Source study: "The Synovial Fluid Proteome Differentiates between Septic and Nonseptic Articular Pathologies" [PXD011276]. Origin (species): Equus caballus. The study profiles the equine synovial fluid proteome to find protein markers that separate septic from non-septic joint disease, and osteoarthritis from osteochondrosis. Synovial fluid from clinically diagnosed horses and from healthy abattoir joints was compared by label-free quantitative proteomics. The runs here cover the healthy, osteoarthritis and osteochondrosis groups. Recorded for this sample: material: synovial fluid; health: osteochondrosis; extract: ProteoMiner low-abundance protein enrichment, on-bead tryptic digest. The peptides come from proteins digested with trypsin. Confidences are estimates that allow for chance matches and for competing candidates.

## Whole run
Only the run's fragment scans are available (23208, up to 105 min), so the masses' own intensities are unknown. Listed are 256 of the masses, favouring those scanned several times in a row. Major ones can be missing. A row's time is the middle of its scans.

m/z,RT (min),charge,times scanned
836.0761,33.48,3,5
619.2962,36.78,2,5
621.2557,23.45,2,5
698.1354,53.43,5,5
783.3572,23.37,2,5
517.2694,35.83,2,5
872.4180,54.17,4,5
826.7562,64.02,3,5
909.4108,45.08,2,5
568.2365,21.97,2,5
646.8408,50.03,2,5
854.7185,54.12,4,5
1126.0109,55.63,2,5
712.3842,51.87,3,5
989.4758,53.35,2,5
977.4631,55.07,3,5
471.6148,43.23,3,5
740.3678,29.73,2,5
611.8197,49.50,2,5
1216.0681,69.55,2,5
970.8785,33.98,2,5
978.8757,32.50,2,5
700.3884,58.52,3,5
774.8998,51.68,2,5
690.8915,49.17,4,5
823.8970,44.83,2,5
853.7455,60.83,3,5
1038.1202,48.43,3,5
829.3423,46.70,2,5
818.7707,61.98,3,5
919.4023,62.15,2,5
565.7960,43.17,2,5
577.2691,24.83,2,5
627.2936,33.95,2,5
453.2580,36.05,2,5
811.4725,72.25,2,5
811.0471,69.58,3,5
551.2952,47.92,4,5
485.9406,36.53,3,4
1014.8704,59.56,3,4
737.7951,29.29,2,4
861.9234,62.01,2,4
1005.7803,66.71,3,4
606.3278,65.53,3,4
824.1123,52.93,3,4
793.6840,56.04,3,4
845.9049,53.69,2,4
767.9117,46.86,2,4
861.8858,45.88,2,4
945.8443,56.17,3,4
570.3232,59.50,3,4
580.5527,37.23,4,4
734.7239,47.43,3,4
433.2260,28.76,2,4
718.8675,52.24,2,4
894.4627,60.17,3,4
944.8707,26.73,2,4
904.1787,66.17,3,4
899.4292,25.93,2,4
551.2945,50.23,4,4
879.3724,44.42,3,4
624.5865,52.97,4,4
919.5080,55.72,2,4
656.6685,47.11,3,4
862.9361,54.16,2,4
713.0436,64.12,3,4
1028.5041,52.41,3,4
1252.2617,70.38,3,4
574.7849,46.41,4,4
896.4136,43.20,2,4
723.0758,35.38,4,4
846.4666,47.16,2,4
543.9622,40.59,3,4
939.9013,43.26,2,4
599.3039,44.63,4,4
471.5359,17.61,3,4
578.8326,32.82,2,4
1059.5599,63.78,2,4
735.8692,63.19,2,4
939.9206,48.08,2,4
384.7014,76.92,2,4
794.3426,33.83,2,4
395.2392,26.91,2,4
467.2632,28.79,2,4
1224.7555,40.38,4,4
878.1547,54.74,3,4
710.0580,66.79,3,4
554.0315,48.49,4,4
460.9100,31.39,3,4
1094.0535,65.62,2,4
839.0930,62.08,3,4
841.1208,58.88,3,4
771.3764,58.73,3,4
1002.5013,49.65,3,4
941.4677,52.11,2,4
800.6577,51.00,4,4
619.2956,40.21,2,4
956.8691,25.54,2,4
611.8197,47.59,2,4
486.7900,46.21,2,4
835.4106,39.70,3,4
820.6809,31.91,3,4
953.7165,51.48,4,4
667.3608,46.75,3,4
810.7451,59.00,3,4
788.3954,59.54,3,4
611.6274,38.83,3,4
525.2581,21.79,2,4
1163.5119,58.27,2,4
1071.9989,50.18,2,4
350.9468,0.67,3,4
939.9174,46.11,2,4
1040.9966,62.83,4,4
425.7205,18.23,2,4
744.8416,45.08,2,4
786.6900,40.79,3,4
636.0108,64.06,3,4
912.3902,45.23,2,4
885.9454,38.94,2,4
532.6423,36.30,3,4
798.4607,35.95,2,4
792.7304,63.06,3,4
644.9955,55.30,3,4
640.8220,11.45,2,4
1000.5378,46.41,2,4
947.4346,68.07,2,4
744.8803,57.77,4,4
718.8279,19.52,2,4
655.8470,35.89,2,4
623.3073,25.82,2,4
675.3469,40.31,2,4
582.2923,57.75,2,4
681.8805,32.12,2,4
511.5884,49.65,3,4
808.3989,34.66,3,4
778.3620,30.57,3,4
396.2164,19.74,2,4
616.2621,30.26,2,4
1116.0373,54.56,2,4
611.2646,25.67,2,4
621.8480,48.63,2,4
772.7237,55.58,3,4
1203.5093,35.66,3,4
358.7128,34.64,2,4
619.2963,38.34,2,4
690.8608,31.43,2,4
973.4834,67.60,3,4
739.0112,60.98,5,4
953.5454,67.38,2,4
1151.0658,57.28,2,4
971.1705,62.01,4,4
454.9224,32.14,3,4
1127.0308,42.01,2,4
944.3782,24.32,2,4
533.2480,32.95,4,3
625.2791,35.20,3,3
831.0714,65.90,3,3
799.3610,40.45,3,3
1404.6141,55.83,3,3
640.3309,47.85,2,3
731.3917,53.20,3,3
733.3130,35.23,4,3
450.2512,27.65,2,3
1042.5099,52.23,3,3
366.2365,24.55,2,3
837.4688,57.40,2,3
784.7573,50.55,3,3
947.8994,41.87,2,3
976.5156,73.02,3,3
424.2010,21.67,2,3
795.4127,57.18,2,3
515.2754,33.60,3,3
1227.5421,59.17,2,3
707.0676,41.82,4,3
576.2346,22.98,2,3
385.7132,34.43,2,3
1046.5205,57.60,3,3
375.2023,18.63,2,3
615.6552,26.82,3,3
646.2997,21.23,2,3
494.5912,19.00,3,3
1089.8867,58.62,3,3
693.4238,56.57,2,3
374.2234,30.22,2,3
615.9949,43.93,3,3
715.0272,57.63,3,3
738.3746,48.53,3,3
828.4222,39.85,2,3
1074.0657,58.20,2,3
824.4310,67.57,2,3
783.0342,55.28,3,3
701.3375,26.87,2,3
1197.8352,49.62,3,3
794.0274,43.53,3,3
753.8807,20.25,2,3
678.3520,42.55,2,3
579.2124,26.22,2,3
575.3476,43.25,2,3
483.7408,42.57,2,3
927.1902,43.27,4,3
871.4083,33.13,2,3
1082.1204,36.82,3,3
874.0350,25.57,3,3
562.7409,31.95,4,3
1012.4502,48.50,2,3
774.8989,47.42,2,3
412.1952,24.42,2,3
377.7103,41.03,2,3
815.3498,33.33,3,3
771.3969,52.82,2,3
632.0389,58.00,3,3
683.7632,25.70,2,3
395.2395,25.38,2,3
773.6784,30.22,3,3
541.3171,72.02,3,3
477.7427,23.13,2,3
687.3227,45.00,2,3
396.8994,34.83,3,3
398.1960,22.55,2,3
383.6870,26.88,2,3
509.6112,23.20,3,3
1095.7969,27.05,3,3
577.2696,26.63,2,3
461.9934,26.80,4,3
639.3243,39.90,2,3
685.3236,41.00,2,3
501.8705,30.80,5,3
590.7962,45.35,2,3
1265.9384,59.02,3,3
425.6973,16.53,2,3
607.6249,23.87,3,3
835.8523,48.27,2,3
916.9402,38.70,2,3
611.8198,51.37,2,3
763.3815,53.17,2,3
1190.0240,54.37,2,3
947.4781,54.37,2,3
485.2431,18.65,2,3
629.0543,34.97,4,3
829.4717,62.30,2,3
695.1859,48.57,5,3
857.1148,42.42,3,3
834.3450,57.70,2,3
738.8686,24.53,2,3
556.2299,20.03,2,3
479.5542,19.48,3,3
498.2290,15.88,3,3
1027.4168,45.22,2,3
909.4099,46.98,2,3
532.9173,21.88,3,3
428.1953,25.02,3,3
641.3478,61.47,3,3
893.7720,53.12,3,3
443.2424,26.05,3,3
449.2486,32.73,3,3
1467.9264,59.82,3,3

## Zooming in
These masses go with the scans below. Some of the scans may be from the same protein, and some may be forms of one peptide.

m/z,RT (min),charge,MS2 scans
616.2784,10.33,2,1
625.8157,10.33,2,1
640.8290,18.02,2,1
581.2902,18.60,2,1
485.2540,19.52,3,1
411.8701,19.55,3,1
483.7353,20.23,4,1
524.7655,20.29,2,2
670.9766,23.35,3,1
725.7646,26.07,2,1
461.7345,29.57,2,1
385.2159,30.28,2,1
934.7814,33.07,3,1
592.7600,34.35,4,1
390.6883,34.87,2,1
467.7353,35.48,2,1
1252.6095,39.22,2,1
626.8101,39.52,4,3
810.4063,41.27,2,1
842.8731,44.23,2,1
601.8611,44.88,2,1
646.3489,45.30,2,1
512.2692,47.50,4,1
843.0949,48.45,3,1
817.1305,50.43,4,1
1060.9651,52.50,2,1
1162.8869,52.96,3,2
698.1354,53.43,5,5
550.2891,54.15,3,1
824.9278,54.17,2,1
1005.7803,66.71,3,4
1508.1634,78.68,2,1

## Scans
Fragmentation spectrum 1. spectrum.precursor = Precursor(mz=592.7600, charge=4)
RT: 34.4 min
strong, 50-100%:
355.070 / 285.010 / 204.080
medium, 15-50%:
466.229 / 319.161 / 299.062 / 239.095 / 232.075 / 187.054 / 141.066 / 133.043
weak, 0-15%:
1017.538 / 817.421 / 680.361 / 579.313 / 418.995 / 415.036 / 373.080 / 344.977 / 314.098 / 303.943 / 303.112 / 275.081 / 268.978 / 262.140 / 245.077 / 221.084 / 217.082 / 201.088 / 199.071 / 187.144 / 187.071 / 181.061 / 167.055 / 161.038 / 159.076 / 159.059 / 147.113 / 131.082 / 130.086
Peptide matches: {"C[Carbamidomethyl]AADESAENC[Carbamidomethyl]DKSLHTLFGDK": 0.99}
From: Albumin (ALB, P35747)
Assignments: 130.086: y_1-NH3, 133.043: a_1, 147.113: y_1, 204.080: a_2, 232.075: b_2, 262.140: y_2, 303.112: b_3, 319.161: y_3, 466.229: y_4, 579.313: y_5, 680.361: y_6, 817.421: y_7, 1017.538: y_9

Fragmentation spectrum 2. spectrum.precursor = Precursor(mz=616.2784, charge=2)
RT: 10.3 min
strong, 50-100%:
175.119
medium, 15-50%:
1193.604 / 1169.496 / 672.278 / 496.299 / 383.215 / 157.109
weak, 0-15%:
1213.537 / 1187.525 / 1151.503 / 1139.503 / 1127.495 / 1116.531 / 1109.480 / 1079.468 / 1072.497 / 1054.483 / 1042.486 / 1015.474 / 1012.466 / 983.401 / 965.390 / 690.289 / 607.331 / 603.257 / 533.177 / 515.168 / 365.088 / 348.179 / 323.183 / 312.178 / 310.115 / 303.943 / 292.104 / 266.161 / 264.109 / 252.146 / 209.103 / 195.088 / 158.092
Peptide matches: {"DTHKSEIAHR, carrying a calcium ion in place of two protons (+37.947 Da) at an undetermined site": 0.90}
From: Albumin (ALB, P35747)
Assignments: 157.109: y_1-H2O, 158.092: y_1-NH3, 175.119: y_1, 312.178: y_2, 383.215: y_3, 496.299: y_4, 1015.474: y_8, 1116.531: y_9

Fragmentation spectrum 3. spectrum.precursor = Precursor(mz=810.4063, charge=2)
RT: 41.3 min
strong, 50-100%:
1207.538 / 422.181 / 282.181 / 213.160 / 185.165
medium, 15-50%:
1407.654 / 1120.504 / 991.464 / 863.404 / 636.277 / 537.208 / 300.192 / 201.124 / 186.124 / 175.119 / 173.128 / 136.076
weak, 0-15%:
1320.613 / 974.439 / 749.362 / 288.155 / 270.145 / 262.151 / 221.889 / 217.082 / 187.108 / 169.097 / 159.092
Peptide matches: {"LVSLSEQNLVDC[Carbamidomethyl]SR": 0.99}
From: Cathepsin V (CTSV, A0A3Q2H4E7)
Assignments: 169.097: internal VS-H2O, 173.128: internal SL-CO, 175.119: y_1, 185.165: a_2, 187.108: internal VS, 201.124: internal SL, 213.160: b_2, 217.082: internal SE, 262.151: y_2, 270.145: internal SLS-H2O, 282.181: b_3-H2O, 288.155: internal SLS, 300.192: b_3, 422.181: y_3, 537.208: y_4, 636.277: y_5, 749.362: y_6, 863.404: y_7, 974.439: y_8-NH3, 991.464: y_8, 1120.504: y_9, 1207.538: y_10, 1320.613: y_11, 1407.654: y_12

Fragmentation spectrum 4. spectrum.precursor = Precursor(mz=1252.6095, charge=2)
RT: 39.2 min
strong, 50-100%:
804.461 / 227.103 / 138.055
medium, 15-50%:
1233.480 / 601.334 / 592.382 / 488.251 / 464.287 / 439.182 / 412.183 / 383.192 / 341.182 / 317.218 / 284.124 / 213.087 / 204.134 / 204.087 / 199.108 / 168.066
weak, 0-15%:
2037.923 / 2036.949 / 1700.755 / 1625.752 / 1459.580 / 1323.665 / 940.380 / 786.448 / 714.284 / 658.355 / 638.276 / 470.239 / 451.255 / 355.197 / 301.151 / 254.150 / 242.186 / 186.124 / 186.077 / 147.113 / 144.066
Peptide matches: {"LKPEPDAQC[Carbamidomethyl]AAFQEDPDKFLGK": 0.90}
From: Albumin (ALB, P35747)
Assignments: 147.113: y_1, 186.124: y_2-H2O, 204.134: y_2, 242.186: b_2, 284.124: internal PDA, 317.218: y_3, 341.182: internal PDK, 355.197: internal KPE, 412.183: internal PDAQ, 439.182: internal PEPD, 451.255: b_4-NH3, 464.287: y_4, 488.251: internal PDKF, 592.382: y_5, 601.334: internal PDKFL, 638.276: internal PEPDAQ, 658.355: internal PDKFLG, 786.448: y_7-H2O, 804.461: y_7, 1323.665: y_11, 1625.752: y_14, 1700.755: b_15, 2036.949: y_18

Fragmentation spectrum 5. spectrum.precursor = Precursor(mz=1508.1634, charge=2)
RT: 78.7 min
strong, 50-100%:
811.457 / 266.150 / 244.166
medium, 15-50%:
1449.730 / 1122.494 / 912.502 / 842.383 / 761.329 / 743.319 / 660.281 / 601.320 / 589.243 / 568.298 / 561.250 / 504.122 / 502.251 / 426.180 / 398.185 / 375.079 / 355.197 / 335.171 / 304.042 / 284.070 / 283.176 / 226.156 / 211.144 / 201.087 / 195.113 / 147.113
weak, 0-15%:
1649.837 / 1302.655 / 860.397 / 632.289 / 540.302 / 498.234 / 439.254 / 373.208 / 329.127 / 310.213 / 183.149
Peptide matches: {"C[Carbamidomethyl]C[Carbamidomethyl]AEADPPAC[Carbamidomethyl]YATVFDQFTPLVEEPK": 0.90}
From: a variant or close relative of Albumin (ALB, P35747)
Assignments: 147.113: y_1, 226.156: y_2-H2O, 244.166: y_2, 266.150: internal PPA, 310.213: internal PLV, 329.127: internal PAC[Carbamidomethyl], 355.197: y_3-H2O, 373.208: y_3, 426.180: internal PPAC[Carbamidomethyl], 439.254: internal PLVE, 502.251: y_4, 568.298: internal PLVEE, 589.243: internal PPAC[Carbamidomethyl]Y, 601.320: y_5, 660.281: internal PPAC[Carbamidomethyl]YA, 811.457: y_7, 912.502: y_8, 1302.655: y_11, 1449.730: y_12, 1649.837: y_14

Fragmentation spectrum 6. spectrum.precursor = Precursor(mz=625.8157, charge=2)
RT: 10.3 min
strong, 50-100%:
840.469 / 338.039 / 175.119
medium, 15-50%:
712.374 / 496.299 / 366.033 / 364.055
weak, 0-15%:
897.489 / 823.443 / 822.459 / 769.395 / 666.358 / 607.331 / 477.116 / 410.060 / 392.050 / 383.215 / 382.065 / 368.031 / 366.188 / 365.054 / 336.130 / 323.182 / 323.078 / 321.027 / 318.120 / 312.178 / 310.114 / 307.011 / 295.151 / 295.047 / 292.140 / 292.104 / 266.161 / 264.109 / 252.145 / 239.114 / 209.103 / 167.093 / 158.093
Relative to scan 2, this peptide measures about 19.07 Da heavier. The peaks in common include scan 2's y_1, y_2, y_3 and y_4.
Peptide matches: {"[Carbamidomethyl]-DTHKSEIAHR": 0.50, "DTH[Carbamidomethyl]KSEIAHR": 0.20}
From: Albumin (ALB, P35747), if the peptide is right
Assignments, taking the likeliest candidate: 158.093: y_1-NH3, 175.119: y_1, 209.103: internal AH, 239.114: internal TH, 266.161: internal HK, 295.151: y_2-NH3, 312.178: y_2, 366.188: y_3-NH3, 383.215: y_3, 496.299: y_4, 607.331: y_5-H2O, 712.374: y_6, 822.459: y_7-H2O, 823.443: y_7-NH3, 840.469: y_7

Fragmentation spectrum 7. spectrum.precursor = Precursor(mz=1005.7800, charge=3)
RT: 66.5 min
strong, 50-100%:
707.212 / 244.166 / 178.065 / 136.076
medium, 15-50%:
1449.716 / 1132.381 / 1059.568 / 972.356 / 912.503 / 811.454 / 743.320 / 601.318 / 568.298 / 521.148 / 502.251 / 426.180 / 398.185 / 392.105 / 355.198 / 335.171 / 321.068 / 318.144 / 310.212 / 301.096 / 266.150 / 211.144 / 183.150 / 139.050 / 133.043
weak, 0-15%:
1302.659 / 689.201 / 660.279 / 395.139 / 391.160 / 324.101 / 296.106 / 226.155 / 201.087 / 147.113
The same neutral mass as scan 5, in a different charge state, but 12 min earlier. Shared peaks include that scan's y_1, y_2, y_4, y_5, y_7, y_8, y_11 and y_12.
Peptide matches: {"C[Carbamidomethyl]C[Carbamidomethyl]AEADPPAC[Carbamidomethyl]YATVFDQFTPLVEEPK": 0.99}
From: a variant or close relative of Albumin (ALB, P35747)
Assignments: 133.043: a_1, 136.076: immonium Y, 147.113: y_1, 183.150: internal PL-CO, 201.087: internal AE, 211.144: internal PL, 226.155: y_2-H2O, 244.166: y_2, 266.150: internal PPA, 296.106: internal C[Carbamidomethyl]Y-CO, 310.212: internal PLV, 321.068: b_2, 324.101: internal C[Carbamidomethyl]Y, 355.198: y_3-H2O, 391.160: internal FDQ, 392.105: b_3, 395.139: internal AC[Carbamidomethyl]Y, 426.180: internal PPAC[Carbamidomethyl], 502.251: y_4, 521.148: b_4, 568.298: internal PLVEE, 601.318: y_5, 660.279: internal PPAC[Carbamidomethyl]YA, 689.201: b_6-H2O, 707.212: b_6, 811.454: y_7, 912.503: y_8, 972.356: b_9, 1059.568: y_9, 1132.381: b_10, 1302.659: y_11, 1449.716: y_12

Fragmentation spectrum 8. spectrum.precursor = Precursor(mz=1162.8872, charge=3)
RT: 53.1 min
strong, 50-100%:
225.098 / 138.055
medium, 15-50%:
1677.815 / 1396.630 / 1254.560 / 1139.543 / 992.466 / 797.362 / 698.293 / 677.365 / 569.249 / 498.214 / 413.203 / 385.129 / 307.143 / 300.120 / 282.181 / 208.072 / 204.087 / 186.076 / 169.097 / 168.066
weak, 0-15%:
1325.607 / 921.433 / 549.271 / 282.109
Peptide matches: {"SHC[Carbamidomethyl]IAEVKEDDLPSDLPALAADFAEDKEIC[Carbamidomethyl]K": 0.99}
From: Albumin (ALB, P35747)
Assignments: 169.097: internal PA, 225.098: b_2, 282.109: internal PSD-H2O, 282.181: internal LPA, 300.120: internal PSD, 307.143: y_2, 385.129: b_3, 413.203: internal DLPS, 498.214: b_4, 549.271: y_4, 569.249: b_5, 677.365: y_5, 698.293: b_6, 797.362: b_7, 921.433: y_7, 992.466: y_8, 1139.543: y_9, 1254.560: y_10, 1325.607: y_11, 1396.630: y_12, 1677.815: y_15

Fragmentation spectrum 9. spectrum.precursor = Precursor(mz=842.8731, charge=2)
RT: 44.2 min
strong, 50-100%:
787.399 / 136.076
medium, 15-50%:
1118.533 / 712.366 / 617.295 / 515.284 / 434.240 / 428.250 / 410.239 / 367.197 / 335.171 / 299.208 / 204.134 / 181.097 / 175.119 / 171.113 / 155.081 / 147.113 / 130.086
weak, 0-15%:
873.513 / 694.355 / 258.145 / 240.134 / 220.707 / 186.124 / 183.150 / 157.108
Peptide matches: unknown

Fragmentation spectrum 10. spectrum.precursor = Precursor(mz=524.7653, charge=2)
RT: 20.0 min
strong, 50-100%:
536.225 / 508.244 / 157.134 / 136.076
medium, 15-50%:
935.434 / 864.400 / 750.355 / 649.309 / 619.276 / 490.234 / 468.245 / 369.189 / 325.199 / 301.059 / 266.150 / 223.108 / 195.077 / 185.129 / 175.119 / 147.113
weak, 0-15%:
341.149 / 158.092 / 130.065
Peptide matches: {"IANTLC[Carbamidomethyl]NSR": 0.99}
From: Factor VII-activating protease (HABP2, A0A5F5PJC3)
Assignments: 157.134: a_2, 158.092: y_1-NH3, 175.119: y_1, 185.129: b_2, 536.225: y_4, 649.309: y_5, 750.355: y_6, 864.400: y_7, 935.434: y_8

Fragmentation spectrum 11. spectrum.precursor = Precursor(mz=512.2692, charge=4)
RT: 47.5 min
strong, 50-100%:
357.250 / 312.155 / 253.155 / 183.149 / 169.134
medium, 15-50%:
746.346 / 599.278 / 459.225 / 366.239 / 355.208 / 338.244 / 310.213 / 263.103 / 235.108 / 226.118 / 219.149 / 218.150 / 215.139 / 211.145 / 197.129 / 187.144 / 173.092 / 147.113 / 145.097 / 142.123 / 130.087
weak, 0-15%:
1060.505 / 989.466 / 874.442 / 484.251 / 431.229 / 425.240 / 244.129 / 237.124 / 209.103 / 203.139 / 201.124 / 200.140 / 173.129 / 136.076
Peptide matches: {"ITLPVDFVTADKFDEHAK": 0.99}
From: a variant or close relative of Phosphoglycerate kinase 1 (PGK1, P00559)
Assignments: 130.087: y_1-NH3, 147.113: y_1, 187.144: a_2, 197.129: b_2-H2O, 200.140: y_2-H2O, 201.124: y_2-NH3, 215.139: b_2, 218.150: y_2, 310.213: b_3-H2O, 312.155: internal PVD, 355.208: y_3, 425.240: internal LPVD, 459.225: internal PVDF, 484.251: y_4, 599.278: y_5, 746.346: y_6, 874.442: y_7, 989.466: y_8, 1060.505: y_9

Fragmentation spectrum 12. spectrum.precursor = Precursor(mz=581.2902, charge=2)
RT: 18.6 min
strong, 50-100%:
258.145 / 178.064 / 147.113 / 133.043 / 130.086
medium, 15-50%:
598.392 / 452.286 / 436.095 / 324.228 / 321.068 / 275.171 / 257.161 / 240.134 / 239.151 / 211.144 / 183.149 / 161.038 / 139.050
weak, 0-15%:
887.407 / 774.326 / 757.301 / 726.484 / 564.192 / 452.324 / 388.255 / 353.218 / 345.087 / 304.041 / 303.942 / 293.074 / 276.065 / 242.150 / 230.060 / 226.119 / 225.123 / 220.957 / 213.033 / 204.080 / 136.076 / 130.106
Peptide matches: {"C[Carbamidomethyl]C[Carbamidomethyl]DKPLLQK": 0.99}
From: Albumin (ALB, P35747)
Assignments: 130.086: y_1-NH3, 133.043: a_1, 147.113: y_1, 183.149: internal PL-CO, 211.144: internal PL, 242.150: internal LQ, 257.161: y_2-H2O, 258.145: y_2-NH3, 275.171: y_2, 276.065: internal C[Carbamidomethyl]D, 293.074: a_2, 321.068: b_2, 324.228: internal PLL, 388.255: y_3, 436.095: b_3, 452.286: internal PLLQ, 452.324: internal KPLL, 564.192: b_4, 598.392: y_5, 726.484: y_6, 757.301: b_6-NH3, 774.326: b_6, 887.407: b_7

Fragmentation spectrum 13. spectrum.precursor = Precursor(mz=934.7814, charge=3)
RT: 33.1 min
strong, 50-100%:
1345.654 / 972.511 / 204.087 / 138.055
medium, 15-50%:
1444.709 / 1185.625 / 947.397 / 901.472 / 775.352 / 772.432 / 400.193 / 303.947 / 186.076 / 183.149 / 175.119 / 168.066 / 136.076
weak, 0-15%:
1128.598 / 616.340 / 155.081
Peptide matches: {"RQDSC[Carbamidomethyl]KGDSGGPLVC[Carbamidomethyl]GGVAEGVVTSGPR": 0.90}
From: Complement factor D (A0A3Q2LBP6)
Assignments: 155.081: internal GP, 175.119: y_1, 400.193: b_3, 616.340: y_6, 772.432: y_8, 775.352: b_6, 901.472: y_9, 947.397: b_8, 972.511: y_10, 1128.598: y_12, 1185.625: y_13, 1345.654: y_14, 1444.709: y_15

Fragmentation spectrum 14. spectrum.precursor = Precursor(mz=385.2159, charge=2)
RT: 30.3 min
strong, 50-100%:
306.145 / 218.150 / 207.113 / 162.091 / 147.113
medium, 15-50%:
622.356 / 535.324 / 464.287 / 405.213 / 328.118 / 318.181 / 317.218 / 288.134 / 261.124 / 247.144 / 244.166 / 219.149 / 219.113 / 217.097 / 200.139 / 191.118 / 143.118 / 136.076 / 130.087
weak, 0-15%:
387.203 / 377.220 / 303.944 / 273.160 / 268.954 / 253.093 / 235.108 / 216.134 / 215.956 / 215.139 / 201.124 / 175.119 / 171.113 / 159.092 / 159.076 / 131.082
Peptide matches: {"FSAFVAK": 0.99}
From: Albumin (ALB, P35747)
Assignments: 130.087: y_1-NH3, 131.082: internal SA-CO, 143.118: internal VA-CO, 147.113: y_1, 159.076: internal SA, 171.113: internal VA, 191.118: internal AF-CO, 200.139: y_2-H2O, 201.124: y_2-NH3, 207.113: a_2, 217.097: b_2-H2O, 218.150: y_2, 219.113: internal AF, 219.149: internal FV-CO, 235.108: b_2, 247.144: internal FV, 288.134: b_3-H2O, 306.145: b_3, 317.218: y_3, 318.181: internal AFV, 405.213: internal SAFV, 464.287: y_4, 535.324: y_5, 622.356: y_6

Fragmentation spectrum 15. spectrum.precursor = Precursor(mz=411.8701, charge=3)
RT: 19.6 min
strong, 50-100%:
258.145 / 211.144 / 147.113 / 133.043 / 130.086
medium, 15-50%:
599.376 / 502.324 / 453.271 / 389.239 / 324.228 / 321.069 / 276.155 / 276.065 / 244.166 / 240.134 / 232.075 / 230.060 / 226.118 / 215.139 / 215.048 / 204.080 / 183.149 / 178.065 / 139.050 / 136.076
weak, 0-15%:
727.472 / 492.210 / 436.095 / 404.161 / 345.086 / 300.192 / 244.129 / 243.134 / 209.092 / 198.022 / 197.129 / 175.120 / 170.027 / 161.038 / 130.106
Peptide matches: {"AC[Carbamidomethyl]C[Carbamidomethyl]DKPLLQ[Deamidated]K": 0.99}
From: Albumin (ALB, P35747)
Assignments: 130.086: y_1-NH3, 133.043: immonium C(cam), 147.113: y_1, 204.080: a_2, 232.075: b_2, 258.145: y_2-H2O, 276.155: y_2, 300.192: y_5^2+, 324.228: internal PLL, 389.239: y_3, 404.161: internal C[Carbamidomethyl]DK, 436.095: internal C[Carbamidomethyl]C[Carbamidomethyl]D, 453.271: internal PLLQ[Deamidated], 502.324: y_4, 599.376: y_5, 727.472: y_6

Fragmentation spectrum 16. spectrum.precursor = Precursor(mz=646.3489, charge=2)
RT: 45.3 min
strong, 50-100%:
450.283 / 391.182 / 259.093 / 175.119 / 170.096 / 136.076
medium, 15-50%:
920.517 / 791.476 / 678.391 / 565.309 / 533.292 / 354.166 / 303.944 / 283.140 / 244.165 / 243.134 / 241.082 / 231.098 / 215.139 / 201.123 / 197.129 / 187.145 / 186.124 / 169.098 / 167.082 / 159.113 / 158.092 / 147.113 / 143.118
Peptide matches: {"EELELLDKFR": 0.99}
From: Serpin family A member 3 (SERPINA3, F6ZLR1)
Assignments: 158.092: y_1-NH3, 175.119: y_1, 215.139: internal EL-CO, 231.098: a_2, 241.082: b_2-H2O, 243.134: internal EL, 259.093: b_2, 354.166: b_3-H2O, 450.283: y_3, 565.309: y_4, 678.391: y_5, 791.476: y_6, 920.517: y_7

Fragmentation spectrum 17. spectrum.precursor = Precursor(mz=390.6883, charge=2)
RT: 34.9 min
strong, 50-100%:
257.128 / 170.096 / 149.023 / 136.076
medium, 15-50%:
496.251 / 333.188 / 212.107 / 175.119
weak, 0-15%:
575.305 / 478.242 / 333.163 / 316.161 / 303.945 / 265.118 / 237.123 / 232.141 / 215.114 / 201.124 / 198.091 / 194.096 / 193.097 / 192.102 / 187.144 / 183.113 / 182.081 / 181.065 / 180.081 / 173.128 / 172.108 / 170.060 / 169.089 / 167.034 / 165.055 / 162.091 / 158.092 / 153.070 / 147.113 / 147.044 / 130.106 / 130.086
Peptide matches: unassigned

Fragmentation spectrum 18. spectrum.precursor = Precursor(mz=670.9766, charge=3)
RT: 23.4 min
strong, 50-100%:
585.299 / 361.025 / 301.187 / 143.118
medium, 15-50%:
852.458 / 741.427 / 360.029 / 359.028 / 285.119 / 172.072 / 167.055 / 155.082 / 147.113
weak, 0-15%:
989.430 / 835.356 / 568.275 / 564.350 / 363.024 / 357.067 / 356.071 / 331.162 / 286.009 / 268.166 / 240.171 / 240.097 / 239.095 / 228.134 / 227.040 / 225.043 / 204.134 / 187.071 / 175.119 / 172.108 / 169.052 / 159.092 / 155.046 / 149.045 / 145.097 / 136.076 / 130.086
Peptide matches: unknown

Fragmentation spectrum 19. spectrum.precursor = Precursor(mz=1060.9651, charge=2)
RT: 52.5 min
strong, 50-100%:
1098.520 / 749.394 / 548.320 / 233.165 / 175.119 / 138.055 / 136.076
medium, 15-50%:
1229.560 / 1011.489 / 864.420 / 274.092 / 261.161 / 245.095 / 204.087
Peptide matches: {"FLGSNDEEMSFDNSPYIR": 0.90}
From: Collagen type V alpha 1 chain (COL5A1, A0A5F5PRZ7)
Assignments: 136.076: immonium Y, 175.119: y_1, 233.165: a_2, 261.161: b_2, 548.320: y_4, 749.394: y_6, 864.420: y_7, 1011.489: y_8, 1098.520: y_9, 1229.560: y_10

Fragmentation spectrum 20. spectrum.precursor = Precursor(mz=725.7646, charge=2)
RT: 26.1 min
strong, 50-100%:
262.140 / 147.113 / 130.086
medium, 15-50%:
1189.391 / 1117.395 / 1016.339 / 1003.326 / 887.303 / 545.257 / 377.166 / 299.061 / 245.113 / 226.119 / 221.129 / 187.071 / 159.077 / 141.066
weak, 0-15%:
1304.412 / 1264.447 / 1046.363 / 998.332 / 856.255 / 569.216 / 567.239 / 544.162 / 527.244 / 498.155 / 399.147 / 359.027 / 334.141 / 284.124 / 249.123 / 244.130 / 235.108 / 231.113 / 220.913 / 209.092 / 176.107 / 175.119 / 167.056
Peptide matches: {"ADFTEC[Carbamidomethyl]C[Carbamidomethyl]PADDK plus a sodium ion in place of a proton (+21.982 Da), site not determined": 0.90}
From: Albumin (ALB, P35747)
Assignments: 130.086: y_1-NH3, 147.113: y_1, 159.077: a_2, 187.071: b_2, 221.129: internal FT-CO, 231.113: internal FT-H2O, 244.130: y_2-H2O, 245.113: y_2-NH3, 249.123: internal FT, 262.140: y_2, 334.141: b_3, 399.147: y_3, 567.239: y_5, 887.303: y_7, 998.332: y_8-H2O, 1016.339: y_8, 1117.395: y_9, 1189.391: b_10, 1264.447: y_10, 1304.412: b_11

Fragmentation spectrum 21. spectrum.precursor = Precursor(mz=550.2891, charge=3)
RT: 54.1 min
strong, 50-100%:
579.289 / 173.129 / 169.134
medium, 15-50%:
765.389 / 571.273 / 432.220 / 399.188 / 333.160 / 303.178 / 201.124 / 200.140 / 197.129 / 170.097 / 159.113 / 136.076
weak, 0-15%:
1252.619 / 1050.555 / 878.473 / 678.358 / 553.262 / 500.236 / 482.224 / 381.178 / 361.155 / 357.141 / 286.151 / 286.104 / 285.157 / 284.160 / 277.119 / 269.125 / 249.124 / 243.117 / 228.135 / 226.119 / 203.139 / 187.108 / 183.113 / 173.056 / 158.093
Peptide matches: {"SLPVSDTALSVFEQR": 0.99}
From: TNF receptor associated factor 2 (TRAF2, A0A9L0R9Q4)
Assignments: 158.093: y_1-NH3, 159.113: internal VS-CO, 169.134: internal PV-CO, 173.129: a_2, 183.113: b_2-H2O, 187.108: internal VS, 197.129: internal PV, 201.124: b_2, 249.124: internal FE-CO, 277.119: internal FE, 284.160: internal PVS, 286.151: y_2-NH3, 303.178: y_2, 399.188: internal PVSD, 432.220: y_3, 500.236: internal PVSDT, 571.273: internal PVSDTA, 579.289: y_4, 678.358: y_5, 765.389: y_6, 878.473: y_7, 1050.555: y_9, 1252.619: y_11

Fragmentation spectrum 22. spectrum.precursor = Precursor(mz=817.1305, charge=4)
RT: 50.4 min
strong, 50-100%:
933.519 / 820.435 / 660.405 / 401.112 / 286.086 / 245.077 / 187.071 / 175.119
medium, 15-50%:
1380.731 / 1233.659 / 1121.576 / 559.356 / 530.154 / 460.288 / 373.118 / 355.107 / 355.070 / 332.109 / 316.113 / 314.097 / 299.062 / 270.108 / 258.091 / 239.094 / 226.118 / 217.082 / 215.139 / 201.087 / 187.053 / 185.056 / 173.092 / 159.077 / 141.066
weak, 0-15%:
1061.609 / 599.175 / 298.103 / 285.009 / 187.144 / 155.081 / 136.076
Peptide matches: {"C[Pyro-carbamidomethyl]AADESAENC[Carbamidomethyl]DKSLHTLFGDKLC[Carbamidomethyl]TVATLR": 0.40}
From: Albumin (ALB, P35747), if the peptide is right
Assignments: 141.066: internal SA-H2O, 155.081: internal AT-H2O, 159.077: internal SA, 173.092: internal AT, 175.119: y_1, 187.053: a_2, 187.071: internal AD, 187.144: internal TL-CO, 201.087: internal AE, 215.139: internal TL, 217.082: internal ES, 245.077: internal DE, 258.091: a_3, 286.086: b_3, 298.103: internal ADE-H2O, 314.097: internal DES-H2O, 316.113: internal ADE, 332.109: internal DES, 373.118: a_4, 401.112: b_4, 460.288: y_4, 530.154: b_5, 559.356: y_5, 599.175: b_6-H2O, 660.405: y_6, 820.435: y_7, 933.519: y_8, 1061.609: y_9, 1233.659: y_11, 1380.731: y_12

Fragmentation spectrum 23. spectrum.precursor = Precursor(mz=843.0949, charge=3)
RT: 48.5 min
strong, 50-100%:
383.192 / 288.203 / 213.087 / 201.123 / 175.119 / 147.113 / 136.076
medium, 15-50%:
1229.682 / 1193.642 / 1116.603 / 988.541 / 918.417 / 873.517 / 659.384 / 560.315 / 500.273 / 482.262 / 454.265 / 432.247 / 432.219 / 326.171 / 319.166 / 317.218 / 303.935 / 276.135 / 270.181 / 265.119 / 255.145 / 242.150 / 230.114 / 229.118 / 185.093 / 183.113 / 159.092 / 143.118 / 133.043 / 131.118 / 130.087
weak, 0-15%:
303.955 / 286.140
Peptide matches: none found

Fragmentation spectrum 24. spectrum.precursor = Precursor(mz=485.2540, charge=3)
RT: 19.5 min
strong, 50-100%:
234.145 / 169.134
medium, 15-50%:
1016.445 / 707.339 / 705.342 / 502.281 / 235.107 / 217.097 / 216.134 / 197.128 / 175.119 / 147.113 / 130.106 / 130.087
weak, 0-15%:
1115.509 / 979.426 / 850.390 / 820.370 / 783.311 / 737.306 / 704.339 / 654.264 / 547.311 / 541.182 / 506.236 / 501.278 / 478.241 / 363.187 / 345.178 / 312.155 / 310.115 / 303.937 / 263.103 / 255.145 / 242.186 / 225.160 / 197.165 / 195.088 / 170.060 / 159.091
Peptide matches: {"LKPVDGHC[Carbamidomethyl]ALESK": 0.99}
From: Factor VII-activating protease (HABP2, A0A5F5PJC3)
Assignments: 130.087: y_1-NH3, 147.113: y_1, 216.134: y_2-H2O, 225.160: b_2-NH3, 234.145: y_2, 242.186: b_2, 310.115: internal DGH, 312.155: internal PVD, 345.178: y_3-H2O, 363.187: y_3, 506.236: internal PVDGH, 547.311: y_5, 707.339: y_6, 1016.445: y_9, 1115.509: y_10

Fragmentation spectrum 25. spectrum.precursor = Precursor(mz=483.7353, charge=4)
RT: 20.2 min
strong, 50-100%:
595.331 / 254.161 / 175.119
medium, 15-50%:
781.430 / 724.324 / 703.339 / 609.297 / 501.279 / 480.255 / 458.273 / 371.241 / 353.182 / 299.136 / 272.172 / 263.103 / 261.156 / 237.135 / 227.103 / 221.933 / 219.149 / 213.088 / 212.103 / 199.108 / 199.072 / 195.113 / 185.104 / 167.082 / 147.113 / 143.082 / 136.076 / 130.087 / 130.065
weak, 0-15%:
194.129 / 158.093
Peptide matches: {"PRPEEDTDPNSVHSVPR": 0.99}
From: Fibulin-2 (FBLN2, F6YCN2)
Assignments: 158.093: y_1-NH3, 175.119: y_1, 199.108: internal PE-CO, 212.103: internal PN, 213.088: internal DP, 227.103: internal PE, 237.135: b_2-NH3, 254.161: b_2, 272.172: y_2, 299.136: internal PNS, 371.241: y_3, 458.273: y_4, 480.255: b_4, 595.331: y_5, 609.297: b_5, 724.324: b_6, 781.430: y_7

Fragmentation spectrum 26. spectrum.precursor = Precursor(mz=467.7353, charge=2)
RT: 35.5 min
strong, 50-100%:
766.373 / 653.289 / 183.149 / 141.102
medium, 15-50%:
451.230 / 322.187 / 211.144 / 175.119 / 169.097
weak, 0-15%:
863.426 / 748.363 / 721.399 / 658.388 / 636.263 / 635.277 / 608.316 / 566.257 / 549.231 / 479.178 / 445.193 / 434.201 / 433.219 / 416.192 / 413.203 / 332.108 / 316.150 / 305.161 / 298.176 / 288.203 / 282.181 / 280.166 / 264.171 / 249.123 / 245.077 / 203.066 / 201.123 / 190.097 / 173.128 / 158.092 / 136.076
Peptide matches: {"APSIDEFR": 0.70}
Assignments: 141.102: a_2, 158.092: y_1-NH3, 169.097: b_2, 173.128: internal SI-CO, 175.119: y_1, 201.123: internal SI, 245.077: internal DE, 280.166: internal PSI-H2O, 298.176: internal PSI, 305.161: y_2-NH3, 316.150: internal SID, 322.187: y_2, 413.203: internal PSID, 433.219: y_3-H2O, 434.201: y_3-NH3, 445.193: internal SIDE, 451.230: y_3, 549.231: y_4-NH3, 566.257: y_4, 748.363: y_6-H2O, 766.373: y_6, 863.426: y_7

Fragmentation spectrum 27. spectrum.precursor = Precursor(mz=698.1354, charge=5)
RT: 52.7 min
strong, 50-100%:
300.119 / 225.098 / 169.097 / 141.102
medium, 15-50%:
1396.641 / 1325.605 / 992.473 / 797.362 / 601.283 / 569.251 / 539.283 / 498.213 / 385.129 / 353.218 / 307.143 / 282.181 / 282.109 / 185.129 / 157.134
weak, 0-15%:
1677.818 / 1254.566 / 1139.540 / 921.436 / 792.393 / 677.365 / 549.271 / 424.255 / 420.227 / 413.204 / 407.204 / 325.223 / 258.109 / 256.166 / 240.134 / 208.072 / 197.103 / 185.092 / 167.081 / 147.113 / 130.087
Same neutral mass as scan 8, in a different charge state and at about the same time. The peaks in common include that scan's y_5, y_7, y_8, y_9, y_10, y_11, y_12 and y_15.
Peptide matches: {"SHC[Carbamidomethyl]IAEVKEDDLPSDLPALAADFAEDKEIC[Carbamidomethyl]K": 0.99}
From: Albumin (ALB, P35747)
Assignments: 130.087: y_1-NH3, 141.102: internal PA-CO, 147.113: y_1, 157.134: internal IA-CO, 167.081: internal PS-H2O, 169.097: internal PA, 185.092: internal PS, 185.129: internal IA, 197.103: a_2, 225.098: b_2, 256.166: internal ALA, 258.109: internal AAD, 282.109: internal PSD-H2O, 282.181: internal LPA, 300.119: internal PSD, 307.143: y_2, 353.218: internal PALA, 385.129: b_3, 413.204: internal DLPS, 420.227: y_3, 424.255: internal PALAA, 498.213: b_4, 539.283: internal PALAAD, 549.271: y_4, 569.251: b_5, 677.365: y_5, 792.393: y_6, 797.362: b_7, 921.436: y_7, 992.473: y_8, 1139.540: y_9, 1254.566: y_10, 1325.605: y_11, 1396.641: y_12, 1677.818: y_15

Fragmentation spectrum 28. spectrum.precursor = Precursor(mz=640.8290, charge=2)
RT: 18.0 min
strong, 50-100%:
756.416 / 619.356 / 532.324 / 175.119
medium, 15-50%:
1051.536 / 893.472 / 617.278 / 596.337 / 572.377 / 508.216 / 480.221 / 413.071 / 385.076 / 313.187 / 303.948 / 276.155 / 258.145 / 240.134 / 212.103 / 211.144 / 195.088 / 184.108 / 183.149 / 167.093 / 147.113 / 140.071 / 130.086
Peptide matches: {"QTTGHHSPLFR": 0.99}
From: Chitinase-3-like protein 1 (CHI3L1, A0A3Q2LG11)
Assignments: 167.093: internal GH-CO, 175.119: y_1, 183.149: internal PL-CO, 195.088: internal GH, 211.144: internal PL, 212.103: b_2-H2O, 508.216: b_5-NH3, 532.324: y_4, 619.356: y_5, 756.416: y_6, 893.472: y_7, 1051.536: y_9

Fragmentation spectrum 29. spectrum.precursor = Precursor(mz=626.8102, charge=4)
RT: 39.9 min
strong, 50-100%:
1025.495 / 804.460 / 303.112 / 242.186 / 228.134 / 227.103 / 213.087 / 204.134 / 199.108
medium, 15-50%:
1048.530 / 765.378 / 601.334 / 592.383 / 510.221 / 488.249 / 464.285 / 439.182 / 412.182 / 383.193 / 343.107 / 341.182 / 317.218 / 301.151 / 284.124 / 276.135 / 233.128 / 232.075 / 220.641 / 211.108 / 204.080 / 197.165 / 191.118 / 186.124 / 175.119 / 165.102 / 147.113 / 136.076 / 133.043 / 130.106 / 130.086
Same neutral mass as scan 4, in a different charge state. The peaks in common include that scan's b_2, y_1, y_2, y_3, y_4, y_5 and y_7.
Peptide matches: {"LKPEPDAQC[Carbamidomethyl]AAFQEDPDKFLGK": 0.90}
From: Albumin (ALB, P35747)
Assignments: 130.086: y_1-NH3, 133.043: immonium C(cam), 147.113: y_1, 186.124: y_2-H2O, 204.134: y_2, 242.186: b_2, 284.124: internal PDA, 303.112: internal C[Carbamidomethyl]AA, 317.218: y_3, 341.182: internal PDK, 412.182: internal PDAQ, 439.182: internal PEPD, 464.285: y_4, 488.249: internal PDKF, 510.221: internal PEPDA, 592.383: y_5, 601.334: internal PDKFL, 804.460: y_7, 1048.530: y_9

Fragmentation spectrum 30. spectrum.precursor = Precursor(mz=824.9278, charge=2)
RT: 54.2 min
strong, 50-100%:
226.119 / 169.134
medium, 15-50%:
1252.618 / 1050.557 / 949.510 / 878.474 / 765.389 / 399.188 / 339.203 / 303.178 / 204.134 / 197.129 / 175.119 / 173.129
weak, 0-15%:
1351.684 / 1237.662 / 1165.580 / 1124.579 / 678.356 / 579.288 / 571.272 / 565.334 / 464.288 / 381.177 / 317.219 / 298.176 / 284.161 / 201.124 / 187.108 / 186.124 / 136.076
Same neutral mass as scan 21, at another charge and at about the same time. Shared peaks include scan 21's b_2, y_2, y_4, y_5, y_6, y_7, y_9 and y_11.
Peptide matches: {"SLPVSDTALSVFEQR": 0.99}
From: TNF receptor associated factor 2 (TRAF2, A0A9L0R9Q4)
Assignments: 169.134: internal PV-CO, 173.129: a_2, 175.119: y_1, 187.108: internal VS, 197.129: internal PV, 201.124: b_2, 284.161: internal PVS, 298.176: b_3, 303.178: y_2, 399.188: internal PVSD, 571.272: internal PVSDTA, 579.288: y_4, 678.356: y_5, 765.389: y_6, 878.474: y_7, 949.510: y_8, 1050.557: y_9, 1165.580: y_10, 1252.618: y_11, 1351.684: y_12
Apparently also in the isolation window: IAPQLSTEELTFLGK/2 at m/z 823.96, with 204.134: y_2, 317.219: y_3, 464.288: y_4, 565.334: y_5, 1124.579: y_10, 1237.662: y_11

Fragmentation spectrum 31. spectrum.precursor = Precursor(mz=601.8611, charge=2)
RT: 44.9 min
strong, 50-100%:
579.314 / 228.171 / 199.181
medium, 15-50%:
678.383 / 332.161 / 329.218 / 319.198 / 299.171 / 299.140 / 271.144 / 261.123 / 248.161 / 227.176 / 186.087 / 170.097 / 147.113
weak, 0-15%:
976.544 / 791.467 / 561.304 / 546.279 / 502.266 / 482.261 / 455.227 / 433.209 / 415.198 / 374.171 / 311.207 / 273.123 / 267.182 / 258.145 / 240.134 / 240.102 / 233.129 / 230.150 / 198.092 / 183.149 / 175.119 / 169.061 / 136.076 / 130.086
Peptide matches: {"LLGQLVPYATK": 0.99}
From: Chitinase-3-like protein 1 (CHI3L1, A0A3Q2LG11)
Assignments: 130.086: y_1-NH3, 136.076: immonium Y, 147.113: y_1, 186.087: internal GQ, 199.181: a_2, 227.176: b_2, 230.150: y_2-H2O, 233.129: internal PY-CO, 248.161: y_2, 261.123: internal PY, 299.171: internal LGQ, 319.198: y_3, 332.161: internal PYA, 433.209: internal PYAT, 482.261: y_4, 561.304: y_5-H2O, 579.314: y_5, 678.383: y_6, 791.467: y_7, 976.544: y_9

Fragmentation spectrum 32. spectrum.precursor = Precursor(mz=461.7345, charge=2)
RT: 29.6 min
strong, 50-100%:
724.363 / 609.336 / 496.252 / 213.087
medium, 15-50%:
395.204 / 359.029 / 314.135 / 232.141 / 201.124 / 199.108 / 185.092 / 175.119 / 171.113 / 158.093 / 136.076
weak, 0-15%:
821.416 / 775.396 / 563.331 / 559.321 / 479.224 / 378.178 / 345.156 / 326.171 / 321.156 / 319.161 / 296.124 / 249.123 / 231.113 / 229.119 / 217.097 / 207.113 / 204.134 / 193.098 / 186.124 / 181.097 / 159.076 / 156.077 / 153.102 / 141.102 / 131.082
Peptide matches: {"FSELVDGR": 0.90}
From: Sushi, nidogen and EGF-like domain-containing protein 1 (SNED1, F6RXB8)
Assignments: 158.093: y_1-NH3, 175.119: y_1, 207.113: a_2, 217.097: b_2-H2O, 232.141: y_2, 559.321: y_5, 775.396: y_7

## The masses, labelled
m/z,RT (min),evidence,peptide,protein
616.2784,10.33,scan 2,DTHKSEIAHR with a calcium ion in place of two protons (+37.947 Da) (unlocalised),ALB
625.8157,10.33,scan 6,[Carbamidomethyl]-DTHKSEIAHR (uncertain),"ALB, if the peptide is right"
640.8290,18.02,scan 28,QTTGHHSPLFR,CHI3L1
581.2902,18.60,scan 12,C[Carbamidomethyl]C[Carbamidomethyl]DKPLLQK,ALB
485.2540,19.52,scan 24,LKPVDGHC[Carbamidomethyl]ALESK,HABP2
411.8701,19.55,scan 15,AC[Carbamidomethyl]C[Carbamidomethyl]DKPLLQ[Deamidated]K,ALB
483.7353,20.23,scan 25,PRPEEDTDPNSVHSVPR,FBLN2
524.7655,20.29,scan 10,IANTLC[Carbamidomethyl]NSR,HABP2
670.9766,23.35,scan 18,no label,-
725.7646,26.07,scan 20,ADFTEC[Carbamidomethyl]C[Carbamidomethyl]PADDK with a sodium ion in place of a proton (+21.982 Da) (unlocalised),ALB
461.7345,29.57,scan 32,FSELVDGR,SNED1
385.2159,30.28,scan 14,FSAFVAK,ALB
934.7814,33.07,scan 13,RQDSC[Carbamidomethyl]KGDSGGPLVC[Carbamidomethyl]GGVAEGVVTSGPR,Complement factor D (A0A3Q2LBP6)
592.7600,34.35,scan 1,C[Carbamidomethyl]AADESAENC[Carbamidomethyl]DKSLHTLFGDK,ALB
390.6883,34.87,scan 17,no label,-
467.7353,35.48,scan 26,APSIDEFR (uncertain),-
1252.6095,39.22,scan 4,LKPEPDAQC[Carbamidomethyl]AAFQEDPDKFLGK,ALB
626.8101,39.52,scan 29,LKPEPDAQC[Carbamidomethyl]AAFQEDPDKFLGK,ALB
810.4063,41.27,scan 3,LVSLSEQNLVDC[Carbamidomethyl]SR,CTSV
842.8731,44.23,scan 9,no label,-
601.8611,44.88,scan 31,LLGQLVPYATK,CHI3L1
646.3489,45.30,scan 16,EELELLDKFR,SERPINA3
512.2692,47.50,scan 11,ITLPVDFVTADKFDEHAK,a variant or close relative of PGK1
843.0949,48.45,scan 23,no label,-
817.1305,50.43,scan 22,C[Pyro-carbamidomethyl]AADESAENC[Carbamidomethyl]DKSLHTLFGDKLC[Carbamidomethyl]TVATLR (only a guess),"ALB, if the peptide is right"
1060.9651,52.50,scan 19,FLGSNDEEMSFDNSPYIR,COL5A1
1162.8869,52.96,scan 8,SHC[Carbamidomethyl]IAEVKEDDLPSDLPALAADFAEDKEIC[Carbamidomethyl]K,ALB
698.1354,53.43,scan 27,SHC[Carbamidomethyl]IAEVKEDDLPSDLPALAADFAEDKEIC[Carbamidomethyl]K,ALB
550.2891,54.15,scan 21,SLPVSDTALSVFEQR,TRAF2
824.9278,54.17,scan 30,SLPVSDTALSVFEQR,TRAF2
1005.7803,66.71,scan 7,C[Carbamidomethyl]C[Carbamidomethyl]AEADPPAC[Carbamidomethyl]YATVFDQFTPLVEEPK,a variant or close relative of ALB
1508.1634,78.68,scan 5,C[Carbamidomethyl]C[Carbamidomethyl]AEADPPAC[Carbamidomethyl]YATVFDQFTPLVEEPK,a variant or close relative of ALB

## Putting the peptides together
- Scans 1, 2, 4, 5, 7, 8, 12, 14, 15, 20, 27 and 29: 9 peptides of Albumin (ALB, P35747) or of its close relatives. Scans 6 and 22 may belong here too.
- Scans 10 and 24: 2 peptides of Factor VII-activating protease (HABP2, A0A5F5PJC3). These scans cover residues 376-388 and 431-439 of its 519 residues.
- Scans 28 and 31: 2 peptides of Chitinase-3-like protein 1 (CHI3L1, A0A3Q2LG11). These scans cover residues 218-228 and 315-325 of its 387 residues.